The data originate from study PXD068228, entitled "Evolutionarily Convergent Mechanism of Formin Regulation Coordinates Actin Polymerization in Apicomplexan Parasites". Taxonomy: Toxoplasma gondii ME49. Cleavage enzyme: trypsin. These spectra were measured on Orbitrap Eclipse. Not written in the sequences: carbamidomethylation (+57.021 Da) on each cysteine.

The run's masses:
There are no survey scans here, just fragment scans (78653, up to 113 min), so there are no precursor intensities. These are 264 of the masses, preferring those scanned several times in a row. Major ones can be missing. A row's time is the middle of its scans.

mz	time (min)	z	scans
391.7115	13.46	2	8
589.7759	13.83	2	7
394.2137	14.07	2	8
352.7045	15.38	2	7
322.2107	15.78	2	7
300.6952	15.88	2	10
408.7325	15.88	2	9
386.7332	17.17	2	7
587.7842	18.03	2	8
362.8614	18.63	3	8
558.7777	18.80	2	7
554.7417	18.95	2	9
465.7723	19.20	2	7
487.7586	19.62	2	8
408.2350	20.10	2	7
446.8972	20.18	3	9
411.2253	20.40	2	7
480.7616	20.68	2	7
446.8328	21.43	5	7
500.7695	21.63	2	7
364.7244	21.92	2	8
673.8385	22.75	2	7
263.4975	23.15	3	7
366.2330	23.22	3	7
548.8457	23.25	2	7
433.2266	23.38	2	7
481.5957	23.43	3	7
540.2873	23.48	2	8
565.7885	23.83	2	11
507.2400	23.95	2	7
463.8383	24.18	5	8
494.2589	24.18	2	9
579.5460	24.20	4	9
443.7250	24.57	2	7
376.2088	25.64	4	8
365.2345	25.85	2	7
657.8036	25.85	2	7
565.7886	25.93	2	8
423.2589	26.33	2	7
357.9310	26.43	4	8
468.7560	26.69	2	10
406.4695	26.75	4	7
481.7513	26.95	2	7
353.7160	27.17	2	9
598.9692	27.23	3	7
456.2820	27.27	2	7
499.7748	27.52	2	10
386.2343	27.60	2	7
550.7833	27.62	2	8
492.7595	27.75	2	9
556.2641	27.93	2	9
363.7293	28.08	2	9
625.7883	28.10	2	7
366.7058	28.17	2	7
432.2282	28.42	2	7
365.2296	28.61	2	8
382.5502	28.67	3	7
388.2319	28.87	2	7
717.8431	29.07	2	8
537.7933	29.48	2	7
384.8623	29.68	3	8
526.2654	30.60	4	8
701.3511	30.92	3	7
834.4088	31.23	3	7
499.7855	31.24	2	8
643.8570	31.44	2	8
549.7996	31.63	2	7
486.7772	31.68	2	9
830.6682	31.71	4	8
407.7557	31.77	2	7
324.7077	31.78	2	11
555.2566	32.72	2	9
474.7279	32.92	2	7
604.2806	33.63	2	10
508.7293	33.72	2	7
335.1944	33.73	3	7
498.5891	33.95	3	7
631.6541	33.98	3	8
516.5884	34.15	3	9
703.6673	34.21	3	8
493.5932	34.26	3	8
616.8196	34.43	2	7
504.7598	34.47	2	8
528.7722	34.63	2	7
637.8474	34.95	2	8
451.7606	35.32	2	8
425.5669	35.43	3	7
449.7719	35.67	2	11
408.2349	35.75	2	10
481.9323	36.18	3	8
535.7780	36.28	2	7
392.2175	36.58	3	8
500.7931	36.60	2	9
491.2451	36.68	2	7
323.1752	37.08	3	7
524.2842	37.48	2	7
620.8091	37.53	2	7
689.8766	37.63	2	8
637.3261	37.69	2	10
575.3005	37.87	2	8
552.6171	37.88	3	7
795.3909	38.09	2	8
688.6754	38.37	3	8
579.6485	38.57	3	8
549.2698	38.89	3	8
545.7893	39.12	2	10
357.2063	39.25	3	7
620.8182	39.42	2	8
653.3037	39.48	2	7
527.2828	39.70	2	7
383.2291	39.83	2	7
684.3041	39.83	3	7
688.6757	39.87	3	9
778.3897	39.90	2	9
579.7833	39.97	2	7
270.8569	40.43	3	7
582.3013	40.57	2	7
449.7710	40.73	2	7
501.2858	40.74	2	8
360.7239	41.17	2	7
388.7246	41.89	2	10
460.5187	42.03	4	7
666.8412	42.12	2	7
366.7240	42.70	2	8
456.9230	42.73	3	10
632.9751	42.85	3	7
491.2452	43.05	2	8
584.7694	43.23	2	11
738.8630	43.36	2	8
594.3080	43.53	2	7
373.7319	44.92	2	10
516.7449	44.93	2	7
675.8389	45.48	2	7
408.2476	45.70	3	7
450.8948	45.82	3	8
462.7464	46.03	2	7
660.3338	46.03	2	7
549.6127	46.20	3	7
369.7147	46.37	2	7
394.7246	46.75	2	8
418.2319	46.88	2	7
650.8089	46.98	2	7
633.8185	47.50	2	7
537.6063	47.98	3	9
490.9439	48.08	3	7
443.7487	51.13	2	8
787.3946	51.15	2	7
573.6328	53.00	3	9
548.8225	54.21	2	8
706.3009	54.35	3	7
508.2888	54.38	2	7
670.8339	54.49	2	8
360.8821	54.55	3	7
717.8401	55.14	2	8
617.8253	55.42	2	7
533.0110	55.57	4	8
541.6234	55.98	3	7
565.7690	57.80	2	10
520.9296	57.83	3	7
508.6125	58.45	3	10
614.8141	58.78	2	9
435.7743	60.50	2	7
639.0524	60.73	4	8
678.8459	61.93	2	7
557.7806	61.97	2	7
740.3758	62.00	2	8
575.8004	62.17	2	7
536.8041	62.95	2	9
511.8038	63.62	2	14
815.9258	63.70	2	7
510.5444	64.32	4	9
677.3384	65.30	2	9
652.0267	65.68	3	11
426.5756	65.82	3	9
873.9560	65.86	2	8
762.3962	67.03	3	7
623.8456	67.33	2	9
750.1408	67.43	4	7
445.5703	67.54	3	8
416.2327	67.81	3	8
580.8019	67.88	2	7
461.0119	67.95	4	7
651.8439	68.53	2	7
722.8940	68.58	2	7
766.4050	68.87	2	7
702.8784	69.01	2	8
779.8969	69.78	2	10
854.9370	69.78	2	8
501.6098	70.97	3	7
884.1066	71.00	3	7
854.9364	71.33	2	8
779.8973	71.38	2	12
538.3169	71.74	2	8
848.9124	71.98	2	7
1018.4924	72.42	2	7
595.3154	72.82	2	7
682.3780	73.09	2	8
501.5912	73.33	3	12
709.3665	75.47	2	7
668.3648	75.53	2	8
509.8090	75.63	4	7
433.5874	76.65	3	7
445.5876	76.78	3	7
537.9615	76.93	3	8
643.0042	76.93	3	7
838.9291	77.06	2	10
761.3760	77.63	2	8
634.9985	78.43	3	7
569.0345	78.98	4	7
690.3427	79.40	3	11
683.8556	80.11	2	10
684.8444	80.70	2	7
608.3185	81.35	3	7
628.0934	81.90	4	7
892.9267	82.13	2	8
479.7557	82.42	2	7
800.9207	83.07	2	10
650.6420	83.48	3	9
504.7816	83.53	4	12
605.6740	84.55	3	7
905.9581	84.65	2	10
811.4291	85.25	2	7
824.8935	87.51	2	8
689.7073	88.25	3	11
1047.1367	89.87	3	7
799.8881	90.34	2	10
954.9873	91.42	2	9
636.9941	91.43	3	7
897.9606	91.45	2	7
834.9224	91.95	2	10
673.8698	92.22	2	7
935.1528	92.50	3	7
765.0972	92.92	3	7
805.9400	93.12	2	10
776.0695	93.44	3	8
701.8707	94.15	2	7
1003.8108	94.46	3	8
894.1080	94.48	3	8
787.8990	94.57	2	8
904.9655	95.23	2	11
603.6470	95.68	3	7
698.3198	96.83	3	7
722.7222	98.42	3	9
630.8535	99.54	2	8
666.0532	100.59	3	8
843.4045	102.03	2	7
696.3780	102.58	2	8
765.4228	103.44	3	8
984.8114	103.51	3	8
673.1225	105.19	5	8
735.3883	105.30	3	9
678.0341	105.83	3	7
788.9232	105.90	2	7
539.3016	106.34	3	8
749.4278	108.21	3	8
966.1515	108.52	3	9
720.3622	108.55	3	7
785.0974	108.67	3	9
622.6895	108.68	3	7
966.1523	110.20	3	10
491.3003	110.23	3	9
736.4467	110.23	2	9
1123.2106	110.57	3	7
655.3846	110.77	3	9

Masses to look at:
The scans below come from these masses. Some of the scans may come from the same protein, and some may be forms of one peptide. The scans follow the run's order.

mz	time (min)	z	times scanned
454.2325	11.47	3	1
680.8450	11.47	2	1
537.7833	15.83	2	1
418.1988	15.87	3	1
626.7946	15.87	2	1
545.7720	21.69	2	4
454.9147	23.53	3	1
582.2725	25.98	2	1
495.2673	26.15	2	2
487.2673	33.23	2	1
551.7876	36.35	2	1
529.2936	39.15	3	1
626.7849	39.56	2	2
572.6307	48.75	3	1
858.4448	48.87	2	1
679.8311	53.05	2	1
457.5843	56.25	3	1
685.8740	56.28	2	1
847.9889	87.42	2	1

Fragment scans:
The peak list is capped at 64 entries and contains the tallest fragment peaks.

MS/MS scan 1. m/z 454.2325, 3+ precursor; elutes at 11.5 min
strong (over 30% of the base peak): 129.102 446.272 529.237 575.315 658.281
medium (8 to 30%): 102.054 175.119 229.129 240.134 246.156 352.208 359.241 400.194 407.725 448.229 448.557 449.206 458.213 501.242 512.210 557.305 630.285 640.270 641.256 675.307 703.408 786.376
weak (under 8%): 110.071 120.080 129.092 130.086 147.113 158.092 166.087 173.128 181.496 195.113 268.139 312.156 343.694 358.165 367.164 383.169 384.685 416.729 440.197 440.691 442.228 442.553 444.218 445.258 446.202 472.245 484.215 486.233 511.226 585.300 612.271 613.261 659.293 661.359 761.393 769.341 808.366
Proposed peptide: QRDEEKESLAR
Posterior probability: 0.99
From: Uncharacterized protein (TGME49_265840, S8G7H9)
Labelled peaks:
ion	m/z
y5	575.315
y4	446.272
b5	658.281
b4	529.237
parent-H2O+++	448.229
y1	175.119
y5-H2O	557.305
a5	630.285
b7-H2O++	449.206
b7++	458.213
b3	400.194
a4	501.242
y3	359.241
y2	246.156
b6	786.376
parent-NH3+++	448.557
b5-H2O	640.270
y6	703.408
b4-NH3	512.210
b5-NH3	641.256
y2-NH3	229.129
Imm-E	102.054
y7-H2O++	407.725
y6++	352.208
y8-H2O++	472.245
b3-NH3	383.169
b2-NH3	268.139
y7++	416.729
b6-H2O++	384.685
y6-NH3++	343.694
b4-H2O	511.226
b6-NH3	769.341
y1-NH3	158.092

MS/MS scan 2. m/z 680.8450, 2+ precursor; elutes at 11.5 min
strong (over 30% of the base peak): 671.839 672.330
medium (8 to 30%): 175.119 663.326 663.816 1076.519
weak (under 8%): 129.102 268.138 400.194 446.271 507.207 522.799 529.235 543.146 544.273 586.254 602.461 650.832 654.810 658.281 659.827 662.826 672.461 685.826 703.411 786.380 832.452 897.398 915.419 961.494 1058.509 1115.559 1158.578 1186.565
Same neutral mass as scan 1, in a different charge state and at about the same time. Recurring here: scan 1's b3, b4, b5, b6, y1, y4 and y6.
Proposed peptide: QRDEEKESLAR
Posterior probability: 0.99
From: Uncharacterized protein (TGME49_265840, S8G7H9)
Labelled peaks:
ion	m/z
parent-H2O++	671.839
parent-NH3++	672.330
y1	175.119
y9	1076.519
y4	446.271
y7	832.452
b10	1186.565
y6	703.411
y8	961.494
b7	915.419
b5	658.281
a10	1158.578
b6	786.380
b4	529.235
y9-H2O	1058.509
b3	400.194
b2-NH3	268.138
b7-H2O	897.398

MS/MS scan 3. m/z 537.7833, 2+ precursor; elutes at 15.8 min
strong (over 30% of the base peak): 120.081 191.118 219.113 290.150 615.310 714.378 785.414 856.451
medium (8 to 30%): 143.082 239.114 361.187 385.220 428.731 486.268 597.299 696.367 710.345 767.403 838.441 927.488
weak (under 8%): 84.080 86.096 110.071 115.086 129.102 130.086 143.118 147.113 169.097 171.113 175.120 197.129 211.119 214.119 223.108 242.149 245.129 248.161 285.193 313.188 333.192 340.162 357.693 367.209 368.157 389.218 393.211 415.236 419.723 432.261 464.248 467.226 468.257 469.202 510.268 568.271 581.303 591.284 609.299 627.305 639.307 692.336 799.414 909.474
Proposed peptide: FAAAVETHTK
Posterior probability: 0.99
From: Uncharacterized protein (TGME49_265840, S8G7H9)
Labelled peaks:
ion	m/z
Imm-F	120.081
y8	856.451
b2	219.113
a2	191.118
y7	785.414
y6	714.378
y5	615.310
b3	290.150
y9	927.488
y4	486.268
y8-H2O	838.441
y3	385.220
b4	361.187
y5-H2O	597.299
y8++	428.731
y7-H2O	767.403
int. AA	143.082
int. TH	239.114
y6-H2O	696.367
y6++	357.693
int. AA-CO	115.086
y9++	464.248
Imm-H	110.071
y2	248.161
y3-H2O	367.209
y9-H2O	909.474
y4-H2O	468.257
y7++	393.211
int. AAA	214.119
a4	333.192
int. AAAV	313.188
y1-H2O	129.102
y1	147.113
int. VETH	467.226
Imm-K-NH3	84.080
y8-H2O++	419.723
int. AV-CO	143.118
int. AAV	242.149
y1-NH3	130.086
int. AV	171.113
int. THT	340.162
int. ETH	368.157
int. ETHT	469.202
int. TH-CO	211.119

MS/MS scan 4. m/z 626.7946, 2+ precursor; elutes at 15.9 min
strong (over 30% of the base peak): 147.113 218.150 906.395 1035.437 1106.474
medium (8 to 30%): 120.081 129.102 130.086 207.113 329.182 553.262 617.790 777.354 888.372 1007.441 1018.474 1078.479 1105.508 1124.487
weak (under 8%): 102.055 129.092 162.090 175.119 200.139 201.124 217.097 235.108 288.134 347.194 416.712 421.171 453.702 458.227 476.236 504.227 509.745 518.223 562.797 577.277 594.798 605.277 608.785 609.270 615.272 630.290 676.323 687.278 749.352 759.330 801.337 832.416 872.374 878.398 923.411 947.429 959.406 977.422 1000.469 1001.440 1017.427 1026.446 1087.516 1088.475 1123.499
Proposed peptide: FSADRAEEEAK
Posterior probability: 0.99
From: Uncharacterized protein (TGME49_265840, S8G7H9)
Labelled peaks:
ion	m/z
b9	1035.437
b10	1106.474
y2	218.150
b8	906.395
y1	147.113
a9	1007.441
y1-H2O	129.102
Imm-F	120.081
a10	1078.479
y1-NH3	130.086
b7	777.354
parent-H2O++	617.790
y10	1105.508
a2	207.113
y10++	553.262
y9	1018.474
y3-H2O	329.182
a8	878.398
y7++	416.712
b2	235.108
y2-H2O	200.139
b8++	453.702
y4	476.236
b9++	518.223
b10-H2O	1088.475
y7	832.416
y4-H2O	458.227
Imm-E	102.055
y3	347.194
b9-H2O	1017.427
y6	676.323
b5	577.277
y2-NH3	201.124
b2-H2O	217.097
y10-H2O	1087.516
y9-H2O	1000.469
y9++	509.745
b3-H2O	288.134
b4	421.171
y5	605.277

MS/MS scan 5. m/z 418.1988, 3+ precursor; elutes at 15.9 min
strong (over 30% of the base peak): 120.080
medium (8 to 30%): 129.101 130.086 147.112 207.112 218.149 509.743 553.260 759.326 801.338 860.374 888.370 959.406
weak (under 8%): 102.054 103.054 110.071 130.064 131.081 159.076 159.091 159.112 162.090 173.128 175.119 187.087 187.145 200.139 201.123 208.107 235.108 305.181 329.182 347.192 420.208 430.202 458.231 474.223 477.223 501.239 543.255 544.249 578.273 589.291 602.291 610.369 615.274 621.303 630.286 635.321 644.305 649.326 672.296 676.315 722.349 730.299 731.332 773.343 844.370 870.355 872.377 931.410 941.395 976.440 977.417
The same neutral mass as scan 4, at another charge and at about the same time. Recurring here: scan 4's b2, y1, y2, y3, y6, y9++ and y10++.
Proposed peptide: FSADRAEEEAK
Posterior probability: 0.99
From: Uncharacterized protein (TGME49_265840, S8G7H9)
Labelled peaks:
ion	m/z
Imm-F	120.080
y10++	553.260
y2	218.149
y1-H2O	129.101
y1	147.112
y1-NH3	130.086
a2	207.112
y9++	509.743
Imm-E	102.054
int. SADR	430.202
y3-H2O	329.182
int. SA-CO	131.081
y2-H2O	200.139
int. SA	159.076
y2-NH3	201.123
b2	235.108
y6	676.315
y3	347.192
y8++	474.223
y10-H2O++	544.249

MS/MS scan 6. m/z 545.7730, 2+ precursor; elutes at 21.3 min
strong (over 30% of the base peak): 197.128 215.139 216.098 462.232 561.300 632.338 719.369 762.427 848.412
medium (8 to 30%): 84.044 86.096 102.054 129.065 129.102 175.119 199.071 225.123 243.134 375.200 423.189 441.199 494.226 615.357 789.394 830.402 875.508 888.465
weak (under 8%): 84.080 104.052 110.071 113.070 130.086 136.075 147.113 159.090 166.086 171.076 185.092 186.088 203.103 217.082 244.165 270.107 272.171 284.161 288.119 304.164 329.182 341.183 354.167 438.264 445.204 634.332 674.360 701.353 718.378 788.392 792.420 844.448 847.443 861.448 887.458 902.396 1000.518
Proposed peptide: EIESAVSAER
Posterior probability: 0.99
From: Uncharacterized protein (TGME49_265840, S8G7H9)
Labelled peaks:
ion	m/z
y8	848.412
y7	719.369
a2	215.139
y4	462.232
y5	561.300
y6	632.338
a1	102.054
b2-H2O	225.123
Imm-L/I	86.096
y1	175.119
y8-H2O	830.402
b2	243.134
int. ES-H2O	199.071
Imm-E-H2O	84.044
y3	375.200
b4-H2O	441.199
b3-H2O	354.167
int. ES	217.082
y4-NH3	445.204
int. ESA	288.119
y7-H2O	701.353
y2	304.164
int. AVSA	329.182
int. ESA-H2O	270.107

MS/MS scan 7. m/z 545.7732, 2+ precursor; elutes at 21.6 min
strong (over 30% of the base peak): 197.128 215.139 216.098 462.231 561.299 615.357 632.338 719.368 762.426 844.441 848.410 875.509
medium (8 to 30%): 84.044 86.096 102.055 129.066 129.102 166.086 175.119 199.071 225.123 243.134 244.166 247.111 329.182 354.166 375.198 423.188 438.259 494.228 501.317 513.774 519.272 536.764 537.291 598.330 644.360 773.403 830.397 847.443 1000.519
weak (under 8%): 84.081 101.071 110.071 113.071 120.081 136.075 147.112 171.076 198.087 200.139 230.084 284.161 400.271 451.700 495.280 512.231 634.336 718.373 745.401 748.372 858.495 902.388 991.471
Same precursor as scan 6 and at about the same time. Recurring here: scan 6's b2, y1, y3, y4, y5, y6, y7 and y8.
Proposed peptide: EIESAVSAER
Posterior probability: 0.99
From: Uncharacterized protein (TGME49_265840, S8G7H9)
Labelled peaks:
ion	m/z
y8	848.410
y7	719.368
y4	462.231
a2	215.139
y5	561.299
y6	632.338
Imm-L/I	86.096
a1	102.055
int. AVSA	329.182
b2-H2O	225.123
y1	175.119
y8-H2O	830.397
b2	243.134
Imm-E-H2O	84.044
y3	375.198
parent-H2O++	536.764
b3-H2O	354.166
b5-H2O	512.231

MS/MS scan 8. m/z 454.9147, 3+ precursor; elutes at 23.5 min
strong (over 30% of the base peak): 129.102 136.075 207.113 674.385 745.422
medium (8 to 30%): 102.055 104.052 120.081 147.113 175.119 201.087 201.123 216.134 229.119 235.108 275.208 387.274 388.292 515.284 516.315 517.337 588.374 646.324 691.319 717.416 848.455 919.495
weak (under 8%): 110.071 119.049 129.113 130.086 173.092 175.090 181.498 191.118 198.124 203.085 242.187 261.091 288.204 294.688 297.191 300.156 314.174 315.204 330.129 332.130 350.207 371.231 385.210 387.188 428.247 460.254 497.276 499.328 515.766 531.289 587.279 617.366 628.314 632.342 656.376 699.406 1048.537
Proposed peptide: SKVEAMEAELKK
Posterior probability: 0.99
From: Uncharacterized protein (TGME49_265840, S8G7H9)
Labelled peaks:
ion	m/z
y1-H2O	129.102
y6	717.416
y5	588.374
b5	515.284
Imm-M	104.052
Imm-E	102.055
y2	275.208
y8	919.495
y4	517.337
y3	388.292
b6	646.324
b2	216.134
y1	147.113
y7	848.455
int. VEA	300.156
y6-H2O	699.406
y6-H2O++	350.207
y1-NH3	130.086
int. EAE	330.129
y9	1048.537
y8++	460.254
y9-H2O++	515.766
y4-H2O	499.328
b3-H2O	297.191
int. EAM	332.130
int. AEL	314.174
b5-H2O	497.276
b3	315.204
int. ELK	371.231
b6-H2O	628.314
b2-H2O	198.124
y5++	294.688

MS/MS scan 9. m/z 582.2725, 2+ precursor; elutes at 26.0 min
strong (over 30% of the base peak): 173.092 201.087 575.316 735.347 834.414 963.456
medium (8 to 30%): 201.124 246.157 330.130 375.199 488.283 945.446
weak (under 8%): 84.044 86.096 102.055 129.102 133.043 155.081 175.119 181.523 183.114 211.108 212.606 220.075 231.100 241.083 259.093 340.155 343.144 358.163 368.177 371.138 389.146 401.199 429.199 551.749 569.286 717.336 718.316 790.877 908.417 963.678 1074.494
Proposed peptide: AEEVCSLEAR
Posterior probability: 0.99
From: Uncharacterized protein (TGME49_265840, S8G7H9)
Labelled peaks:
ion	m/z
y6	735.347
y8	963.456
b2	201.087
y7	834.414
a2	173.092
y5	575.316
b3	330.130
y2	246.157
y4	488.283
y8-H2O	945.446
int. SL	201.124
y3	375.199
y1	175.119
Imm-E	102.055
int. SL-H2O	183.114
y6++	368.177
Imm-C(cam)	133.043
y6-H2O	717.336
y6-NH3	718.316
int. EE	259.093
y9-H2O	1074.494
int. EE-H2O	241.083
b4	429.199
int. EEV	358.163
Imm-E-H2O	84.044
int. EE-CO	231.100
Imm-L/I	86.096

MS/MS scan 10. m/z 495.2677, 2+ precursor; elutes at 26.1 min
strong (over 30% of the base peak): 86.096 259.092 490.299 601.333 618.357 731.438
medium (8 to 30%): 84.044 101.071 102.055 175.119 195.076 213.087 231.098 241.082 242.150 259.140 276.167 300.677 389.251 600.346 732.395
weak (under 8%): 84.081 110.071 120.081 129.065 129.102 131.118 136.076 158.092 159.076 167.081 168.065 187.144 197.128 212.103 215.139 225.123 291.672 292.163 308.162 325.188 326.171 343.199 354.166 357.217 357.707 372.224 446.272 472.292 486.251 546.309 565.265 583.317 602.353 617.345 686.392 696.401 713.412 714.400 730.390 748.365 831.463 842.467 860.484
Proposed peptide: EEIQTLTR
Posterior probability: 0.99
From: Uncharacterized protein (TGME49_265840, S8G7H9)
Labelled peaks:
ion	m/z
y5	618.357
y4	490.299
Imm-L/I	86.096
y6	731.438
y5-NH3	601.333
b2	259.092
a2	231.098
y3	389.251
y1	175.119
y2	276.167
b2-H2O	241.082
y5-H2O++	300.677
Imm-E-H2O	84.044
y5-H2O	600.346
int. IQ	242.150
a1	102.055
Imm-Q	101.071
y2-NH3	259.140
b3-H2O	354.166
y7	860.484
int. TL	215.139
int. TL-H2O	197.128
y6-NH3++	357.707
y6-H2O++	357.217
y1-NH3	158.092
int. IQT-H2O	325.188
int. TL-CO	187.144
y7-H2O	842.467
int. IQT	343.199
y3-NH3	372.224
y4-H2O	472.292

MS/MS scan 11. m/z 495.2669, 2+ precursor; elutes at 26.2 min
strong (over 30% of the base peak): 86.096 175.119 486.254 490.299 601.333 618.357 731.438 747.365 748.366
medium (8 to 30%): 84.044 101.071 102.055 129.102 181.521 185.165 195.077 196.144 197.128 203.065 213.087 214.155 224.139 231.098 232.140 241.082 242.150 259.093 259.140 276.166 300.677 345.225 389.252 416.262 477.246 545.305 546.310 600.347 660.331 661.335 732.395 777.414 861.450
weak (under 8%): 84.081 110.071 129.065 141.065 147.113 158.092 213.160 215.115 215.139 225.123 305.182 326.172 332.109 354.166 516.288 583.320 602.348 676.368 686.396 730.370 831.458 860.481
Same precursor as scan 10 and at about the same time. Recurring here: that scan's b2, y1, y2, y3, y4, y5, y6 and y7.
Proposed peptide: EEIQTLTR
Posterior probability: 0.99
From: Uncharacterized protein (TGME49_265840, S8G7H9)
Labelled peaks:
ion	m/z
Imm-L/I	86.096
y5	618.357
y4	490.299
y6	731.438
y5-NH3	601.333
y1	175.119
int. TL-H2O	197.128
b2	259.093
a2	231.098
Imm-E-H2O	84.044
y3	389.252
y2	276.166
y5-H2O	600.347
b2-H2O	241.082
y5-H2O++	300.677
Imm-Q	101.071
a1	102.055
y2-NH3	259.140
y1-NH3	158.092
b3-H2O	354.166
y7	860.481
int. TL	215.139
Probably co-isolated: QLSDEALGR (2+, m/z 494.76): y2 232.140, b2 242.150, y3 345.225, y4 416.262, y5 545.305, y6 660.331, y7 747.365

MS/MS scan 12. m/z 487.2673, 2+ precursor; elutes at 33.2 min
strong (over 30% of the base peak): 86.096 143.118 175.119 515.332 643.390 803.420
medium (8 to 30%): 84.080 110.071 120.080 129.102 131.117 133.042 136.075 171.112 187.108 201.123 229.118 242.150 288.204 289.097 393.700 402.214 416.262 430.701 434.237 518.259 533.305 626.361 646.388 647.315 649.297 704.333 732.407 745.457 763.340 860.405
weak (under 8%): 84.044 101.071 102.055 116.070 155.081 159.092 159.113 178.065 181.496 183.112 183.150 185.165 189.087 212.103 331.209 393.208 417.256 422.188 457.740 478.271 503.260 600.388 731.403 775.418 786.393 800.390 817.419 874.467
Proposed peptide: GICQVQLR
Posterior probability: 0.99
From: Uncharacterized protein (TGME49_265840, S8G7H9)
Labelled peaks:
ion	m/z
y6	803.420
Imm-L/I	86.096
a2	143.118
y5	643.390
y4	515.332
y1	175.119
Imm-C(cam)	133.042
y3	416.262
y6++	402.214
int. CQ	289.097
b2	171.112
y5-NH3	626.361
y2	288.204
y6-NH3++	393.700
Imm-Q-NH3	84.044
y6-NH3	786.393
Imm-Q	101.071
Probably co-isolated: IQMDGPLGDDNKR (3+, m/z 486.91): b2 242.150, y3 417.256, y5 647.315, y6 704.333, y7 817.419

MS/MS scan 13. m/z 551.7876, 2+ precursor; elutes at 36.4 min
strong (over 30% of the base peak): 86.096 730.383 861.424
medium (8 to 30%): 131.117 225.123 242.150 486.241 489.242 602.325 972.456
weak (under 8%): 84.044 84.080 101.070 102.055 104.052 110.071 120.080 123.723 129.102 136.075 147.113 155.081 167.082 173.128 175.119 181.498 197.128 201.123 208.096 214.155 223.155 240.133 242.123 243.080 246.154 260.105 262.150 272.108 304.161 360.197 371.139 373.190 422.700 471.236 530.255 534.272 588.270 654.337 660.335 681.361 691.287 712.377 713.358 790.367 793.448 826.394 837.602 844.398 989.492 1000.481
Proposed peptide: LQMQLENAR
Posterior probability: 0.99
From: Uncharacterized protein (TGME49_265840, S8G7H9)
Labelled peaks:
ion	m/z
y7	861.424
Imm-L/I	86.096
y6	730.383
b2	242.150
y5	602.325
y8-NH3	972.456
b2-NH3	225.123
y4	489.242
y8-H2O++	486.241
y1	175.119
y6-NH3	713.358
y3	360.197
int. QM	260.105
b3	373.190
Imm-Q	101.070
y6-H2O	712.377
Imm-M	104.052
a2	214.155
Imm-E-H2O	84.044
y7-NH3	844.398
y2	246.154
Imm-E	102.055
y7-NH3++	422.700

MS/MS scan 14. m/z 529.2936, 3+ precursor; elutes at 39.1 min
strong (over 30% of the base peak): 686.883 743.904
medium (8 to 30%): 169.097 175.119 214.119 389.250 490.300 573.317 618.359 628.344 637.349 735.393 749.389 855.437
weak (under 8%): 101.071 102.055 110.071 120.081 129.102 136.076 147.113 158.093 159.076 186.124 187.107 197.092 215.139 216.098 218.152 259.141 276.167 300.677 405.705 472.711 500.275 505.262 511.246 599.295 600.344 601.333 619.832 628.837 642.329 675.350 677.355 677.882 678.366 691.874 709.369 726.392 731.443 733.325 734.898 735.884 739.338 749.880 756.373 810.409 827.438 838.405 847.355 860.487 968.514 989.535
Relative to scan 10, this peptide measures about 596.34 Da heavier. Recurring here: scan 10's y1, y2, y3, y4, y5, y6 and y7. Shifted by that mass: scan 10's b2 to 855.437 (b7 here).
Proposed peptide: VNVQREEIQTLTR
Posterior probability: 0.99
From: Uncharacterized protein (TGME49_265840, S8G7H9)
Labelled peaks:
ion	m/z
y12++	743.904
y11++	686.883
y10++	637.349
y5	618.359
y4	490.300
y12-NH3++	735.393
b7	855.437
b2	214.119
y1	175.119
y9++	573.317
y10-H2O++	628.344
y3	389.250
b7-NH3	838.405
b8	968.514
y5-NH3	601.333
b2-NH3	197.092
y11-H2O++	677.882
y2	276.167
y12-H2O++	734.898
y11-NH3++	678.366
y10-NH3++	628.837
y6	731.443
a2	186.124
a7	827.438
y2-NH3	259.141
y5-H2O	600.344
b6	726.392
y8	989.535
Imm-E	102.055
b6-NH3	709.369
y5-H2O++	300.677
y7	860.487
y1-NH3	158.093
Imm-Q	101.071
int. TL	215.139

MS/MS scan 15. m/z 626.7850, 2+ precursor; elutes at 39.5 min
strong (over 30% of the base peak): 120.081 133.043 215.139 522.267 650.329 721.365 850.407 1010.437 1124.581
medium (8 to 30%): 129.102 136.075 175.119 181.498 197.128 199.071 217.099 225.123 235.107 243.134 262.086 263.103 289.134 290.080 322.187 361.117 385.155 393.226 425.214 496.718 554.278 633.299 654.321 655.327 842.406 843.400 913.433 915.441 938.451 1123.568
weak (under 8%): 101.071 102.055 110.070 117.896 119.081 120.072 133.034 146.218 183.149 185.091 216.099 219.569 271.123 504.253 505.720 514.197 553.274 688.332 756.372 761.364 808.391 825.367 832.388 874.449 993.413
Proposed peptide: ELCEAQEAFR
Posterior probability: 0.99
From: Uncharacterized protein (TGME49_265840, S8G7H9)
Labelled peaks:
ion	m/z
y8	1010.437
y6	721.365
y7	850.407
Imm-F	120.081
y5	650.329
Imm-C(cam)	133.043
a2	215.139
y4	522.267
int. CE	290.080
b3-H2O	385.155
y3	393.226
y1	175.119
int. CE-CO	262.086
y8-H2O++	496.718
b2-H2O	225.123
int. CEA	361.117
y2	322.187
b2	243.134
y5-NH3	633.299
y8++	505.720
y4-H2O	504.253
y7-H2O	832.388
y8-NH3	993.413
b4-H2O	514.197
a1	102.055
Imm-Q	101.071

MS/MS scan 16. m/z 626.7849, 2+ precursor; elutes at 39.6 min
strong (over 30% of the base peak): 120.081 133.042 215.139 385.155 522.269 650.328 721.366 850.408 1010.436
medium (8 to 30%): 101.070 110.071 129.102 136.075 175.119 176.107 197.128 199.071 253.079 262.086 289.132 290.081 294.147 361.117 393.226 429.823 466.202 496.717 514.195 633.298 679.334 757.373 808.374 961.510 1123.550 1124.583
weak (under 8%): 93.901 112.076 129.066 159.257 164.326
Same precursor as scan 15 and at about the same time. Shared peaks include that scan's y1, y3, y4, y5, y6, y7 and y8.
Proposed peptide: ELCEAQEAFR
Posterior probability: 0.99
From: Uncharacterized protein (TGME49_265840, S8G7H9)
Labelled peaks:
ion	m/z
y6	721.366
y8	1010.436
y7	850.408
y5	650.328
a2	215.139
Imm-F	120.081
Imm-C(cam)	133.042
b3-H2O	385.155
y4	522.269
y1	175.119
int. CE	290.081
y3	393.226
y5-NH3	633.298
int. CEA	361.117
b4-H2O	514.195
y8-H2O++	496.717
Imm-Q	101.070
int. CE-CO	262.086

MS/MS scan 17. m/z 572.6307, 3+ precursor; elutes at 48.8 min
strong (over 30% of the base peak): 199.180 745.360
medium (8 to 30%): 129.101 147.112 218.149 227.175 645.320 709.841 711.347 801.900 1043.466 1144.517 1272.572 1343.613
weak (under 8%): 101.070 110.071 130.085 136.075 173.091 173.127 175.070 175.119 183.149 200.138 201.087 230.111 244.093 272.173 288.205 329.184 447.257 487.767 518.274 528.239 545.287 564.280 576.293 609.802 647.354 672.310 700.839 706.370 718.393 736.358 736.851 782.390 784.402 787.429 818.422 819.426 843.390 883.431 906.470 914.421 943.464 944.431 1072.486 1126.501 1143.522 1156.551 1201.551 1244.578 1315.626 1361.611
Proposed peptide: LLAEAEDRLEETQAK
Posterior probability: 0.99
From: Uncharacterized protein (TGME49_265840, S8G7H9)
Labelled peaks:
ion	m/z
y13++	745.360
a2	199.180
y11++	645.320
y14++	801.900
b2	227.175
y12++	709.841
y2	218.149
y1	147.112
y1-H2O	129.101
int. AE	201.087
int. AE-CO	173.091
y12-H2O++	700.839
y1-NH3	130.085
y13-NH3++	736.851
y4	447.257
y8++	487.767
y3-NH3	329.184
y10++	609.802
y13-H2O++	736.358
y5	576.293
Imm-Q	101.070
y7	818.422
int. TQ	230.111
y2-H2O	200.138

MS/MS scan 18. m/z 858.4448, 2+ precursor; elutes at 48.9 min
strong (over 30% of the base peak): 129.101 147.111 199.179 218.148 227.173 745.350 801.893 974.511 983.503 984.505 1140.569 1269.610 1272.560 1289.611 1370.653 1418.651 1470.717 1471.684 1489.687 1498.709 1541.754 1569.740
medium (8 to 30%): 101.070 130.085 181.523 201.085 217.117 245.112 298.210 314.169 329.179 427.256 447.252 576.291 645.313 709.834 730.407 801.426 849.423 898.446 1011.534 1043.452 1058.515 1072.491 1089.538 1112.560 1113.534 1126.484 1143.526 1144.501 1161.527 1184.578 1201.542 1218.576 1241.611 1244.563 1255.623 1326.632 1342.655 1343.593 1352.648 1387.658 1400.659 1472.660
The same neutral mass as scan 17, in a different charge state and at about the same time. Shared peaks include that scan's y1, y2, y4, y5, y11++, y12++, y13++ and y14++.
Proposed peptide: LLAEAEDRLEETQAK
Posterior probability: 0.99
From: Uncharacterized protein (TGME49_265840, S8G7H9)
Labelled peaks:
ion	m/z
a2	199.179
y13	1489.687
b2	227.173
b11	1269.610
b13	1498.709
y2	218.148
b10	1140.569
b12	1370.653
y11	1289.611
y1-H2O	129.101
b14	1569.740
y13++	745.350
y1	147.111
a14	1541.754
y12	1418.651
y14++	801.893
a13	1470.717
y13-H2O	1471.684
y8	974.511
y10	1218.576
parent-H2O++	849.423
y4	447.252
y11++	645.313
b3	298.210
b12-H2O	1352.648
y5	576.291
y1-NH3	130.085
y3-NH3	329.179
y12-H2O	1400.659
y13-NH3	1472.660
y9	1089.538
y10-NH3	1201.542
int. AE	201.085
b9	1011.534
int. LAE	314.169
b8	898.446
Imm-Q	101.070
b4	427.256
y12++	709.834

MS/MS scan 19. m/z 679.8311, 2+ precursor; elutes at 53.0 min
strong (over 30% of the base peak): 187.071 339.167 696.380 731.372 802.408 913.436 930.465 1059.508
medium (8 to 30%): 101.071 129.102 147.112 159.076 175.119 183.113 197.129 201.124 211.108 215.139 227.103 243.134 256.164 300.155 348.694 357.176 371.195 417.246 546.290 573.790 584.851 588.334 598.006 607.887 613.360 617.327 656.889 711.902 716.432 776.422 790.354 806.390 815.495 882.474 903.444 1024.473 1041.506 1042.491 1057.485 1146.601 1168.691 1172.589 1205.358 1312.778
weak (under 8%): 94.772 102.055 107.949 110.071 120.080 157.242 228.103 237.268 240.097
Proposed peptide: DALEQANAELER
Posterior probability: 0.99
From: Uncharacterized protein (TGME49_265840, S8G7H9)
Labelled peaks:
ion	m/z
y8	930.465
y7	802.408
y9	1059.508
y6	731.372
y8-NH3	913.436
b2	187.071
b3	300.155
y5	617.327
y1	175.119
y4	546.290
Imm-Q	101.071
a2	159.076
y9-NH3	1042.491
int. LE	243.134
int. LE-CO	215.139
y3	417.246
y9-H2O	1041.506
int. LEQ	371.195
y10	1172.589
Imm-E	102.055

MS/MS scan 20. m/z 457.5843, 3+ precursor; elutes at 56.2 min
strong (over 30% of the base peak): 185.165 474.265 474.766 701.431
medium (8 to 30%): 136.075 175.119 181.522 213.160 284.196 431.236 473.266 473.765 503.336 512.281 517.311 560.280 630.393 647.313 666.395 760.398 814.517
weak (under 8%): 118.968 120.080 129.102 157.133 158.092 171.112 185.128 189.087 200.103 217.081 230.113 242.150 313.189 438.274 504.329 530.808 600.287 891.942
Proposed peptide: AQLQAVLSEANAR
Posterior probability: 0.99
From: Uncharacterized protein (TGME49_265840, S8G7H9)
Labelled peaks:
ion	m/z
y6	647.313
y1	175.119
y7	760.398
y4	431.236
y5	560.280
b5	512.281
b2	200.103
y1-NH3	158.092
b3	313.189
Probably co-isolated: VLALTQLR (2+, m/z 457.30): b2 213.160, b3 284.196, y4 517.311, y5 630.393, y6 701.431, y7 814.517

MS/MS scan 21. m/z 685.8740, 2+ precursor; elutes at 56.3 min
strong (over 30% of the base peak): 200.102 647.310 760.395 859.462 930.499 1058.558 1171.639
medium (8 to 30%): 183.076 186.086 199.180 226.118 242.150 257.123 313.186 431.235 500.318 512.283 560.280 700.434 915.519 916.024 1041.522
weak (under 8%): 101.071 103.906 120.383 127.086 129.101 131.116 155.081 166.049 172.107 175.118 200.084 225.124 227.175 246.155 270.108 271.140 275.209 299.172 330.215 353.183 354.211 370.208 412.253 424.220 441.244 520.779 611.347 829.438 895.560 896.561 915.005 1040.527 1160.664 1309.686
Same neutral mass as scan 20, at another charge and at about the same time. The peaks in common include scan 20's b2, b3, b5, y1, y4, y5, y6 and y7.
Proposed peptide: AQLQAVLSEANAR
Posterior probability: 0.99
From: Uncharacterized protein (TGME49_265840, S8G7H9)
Labelled peaks:
ion	m/z
y9	930.499
y7	760.395
y8	859.462
b2	200.102
y10	1058.558
y11	1171.639
y6	647.310
b3	313.186
b2-NH3	183.076
int. QL	242.150
y5	560.280
y4	431.235
int. ANA	257.123
y10-NH3	1041.522
b5	512.283
int. AN	186.086
y1	175.118
b4-NH3	424.220
b4	441.244
int. LQAV	412.253
y10-H2O++	520.779
b6	611.347
a2	172.107
y2	246.155
int. QLQ	370.208
int. QAV	299.172
Imm-Q	101.071

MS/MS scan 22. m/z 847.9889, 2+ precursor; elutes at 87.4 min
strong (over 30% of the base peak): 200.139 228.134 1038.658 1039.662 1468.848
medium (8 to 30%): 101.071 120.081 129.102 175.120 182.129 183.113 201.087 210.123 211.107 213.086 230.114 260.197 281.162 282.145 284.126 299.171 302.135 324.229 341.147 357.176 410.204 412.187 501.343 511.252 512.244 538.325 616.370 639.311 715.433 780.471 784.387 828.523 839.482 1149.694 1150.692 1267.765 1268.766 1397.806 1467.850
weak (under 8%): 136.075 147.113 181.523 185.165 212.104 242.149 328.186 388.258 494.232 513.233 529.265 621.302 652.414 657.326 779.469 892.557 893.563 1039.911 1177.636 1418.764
Proposed peptide: QVAETQPLLVDLQLK
Posterior probability: 0.99
From: Uncharacterized protein (TGME49_265840, S8G7H9)
Labelled peaks:
ion	m/z
y9	1038.658
a2	200.139
b2	228.134
int. AE	201.087
parent-NH3++	839.482
y4	501.343
y5	616.370
y6	715.433
int. PLLVD	538.325
b4-H2O	410.204
b3	299.171
y7	828.523
int. TQ	230.114
y10-NH3	1149.694
b3-NH3	282.145
y11	1267.765
int. AET-H2O	284.126
b6-H2O	639.311
b2-H2O	210.123
b5-H2O	511.252
int. PLL	324.229
a1	101.071
y1-H2O	129.102
y2	260.197
b5-NH3	512.244
int. DLQ	357.176
b3-H2O	281.162
b2-NH3	211.107
y13	1467.850
int. AET	302.135
int. LVD	328.186
b6	657.326
int. TQ-H2O	212.104
y1	147.113
int. LQ	242.149
b13-NH3	1418.764
b5	529.265
y3	388.258

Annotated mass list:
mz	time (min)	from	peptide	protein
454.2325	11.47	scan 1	QRDEEKESLAR	Uncharacterized protein (S8G7H9)
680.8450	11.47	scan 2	QRDEEKESLAR	Uncharacterized protein (S8G7H9)
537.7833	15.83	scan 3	FAAAVETHTK	Uncharacterized protein (S8G7H9)
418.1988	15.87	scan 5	FSADRAEEEAK	Uncharacterized protein (S8G7H9)
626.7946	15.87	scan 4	FSADRAEEEAK	Uncharacterized protein (S8G7H9)
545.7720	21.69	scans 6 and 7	EIESAVSAER	Uncharacterized protein (S8G7H9)
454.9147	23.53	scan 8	SKVEAMEAELKK	Uncharacterized protein (S8G7H9)
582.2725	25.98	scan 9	AEEVCSLEAR	Uncharacterized protein (S8G7H9)
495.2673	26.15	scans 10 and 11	EEIQTLTR	Uncharacterized protein (S8G7H9)
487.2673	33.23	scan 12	GICQVQLR	Uncharacterized protein (S8G7H9)
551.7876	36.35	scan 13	LQMQLENAR	Uncharacterized protein (S8G7H9)
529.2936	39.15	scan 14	VNVQREEIQTLTR	Uncharacterized protein (S8G7H9)
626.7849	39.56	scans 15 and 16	ELCEAQEAFR	Uncharacterized protein (S8G7H9)
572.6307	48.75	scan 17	LLAEAEDRLEETQAK	Uncharacterized protein (S8G7H9)
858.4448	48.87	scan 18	LLAEAEDRLEETQAK	Uncharacterized protein (S8G7H9)
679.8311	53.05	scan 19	DALEQANAELER	Uncharacterized protein (S8G7H9)
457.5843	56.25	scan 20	AQLQAVLSEANAR	Uncharacterized protein (S8G7H9)
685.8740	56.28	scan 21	AQLQAVLSEANAR	Uncharacterized protein (S8G7H9)
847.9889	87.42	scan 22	QVAETQPLLVDLQLK	Uncharacterized protein (S8G7H9)

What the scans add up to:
- Scans 1, 2, 3, 4, 5, 6, 7, 8, 9, 10, 11, 12, 13, 14, 15, 16, 17, 18, 19, 20, 21 and 22: 15 peptides of Uncharacterized protein (TGME49_265840, S8G7H9). These scans cover residues 470-481, 492-503, 569-578, 633-652, 660-672, 677-686, 690-698, 708-718, 721-731, 772-786, 793-820 and 888-895 of its 1338 residues.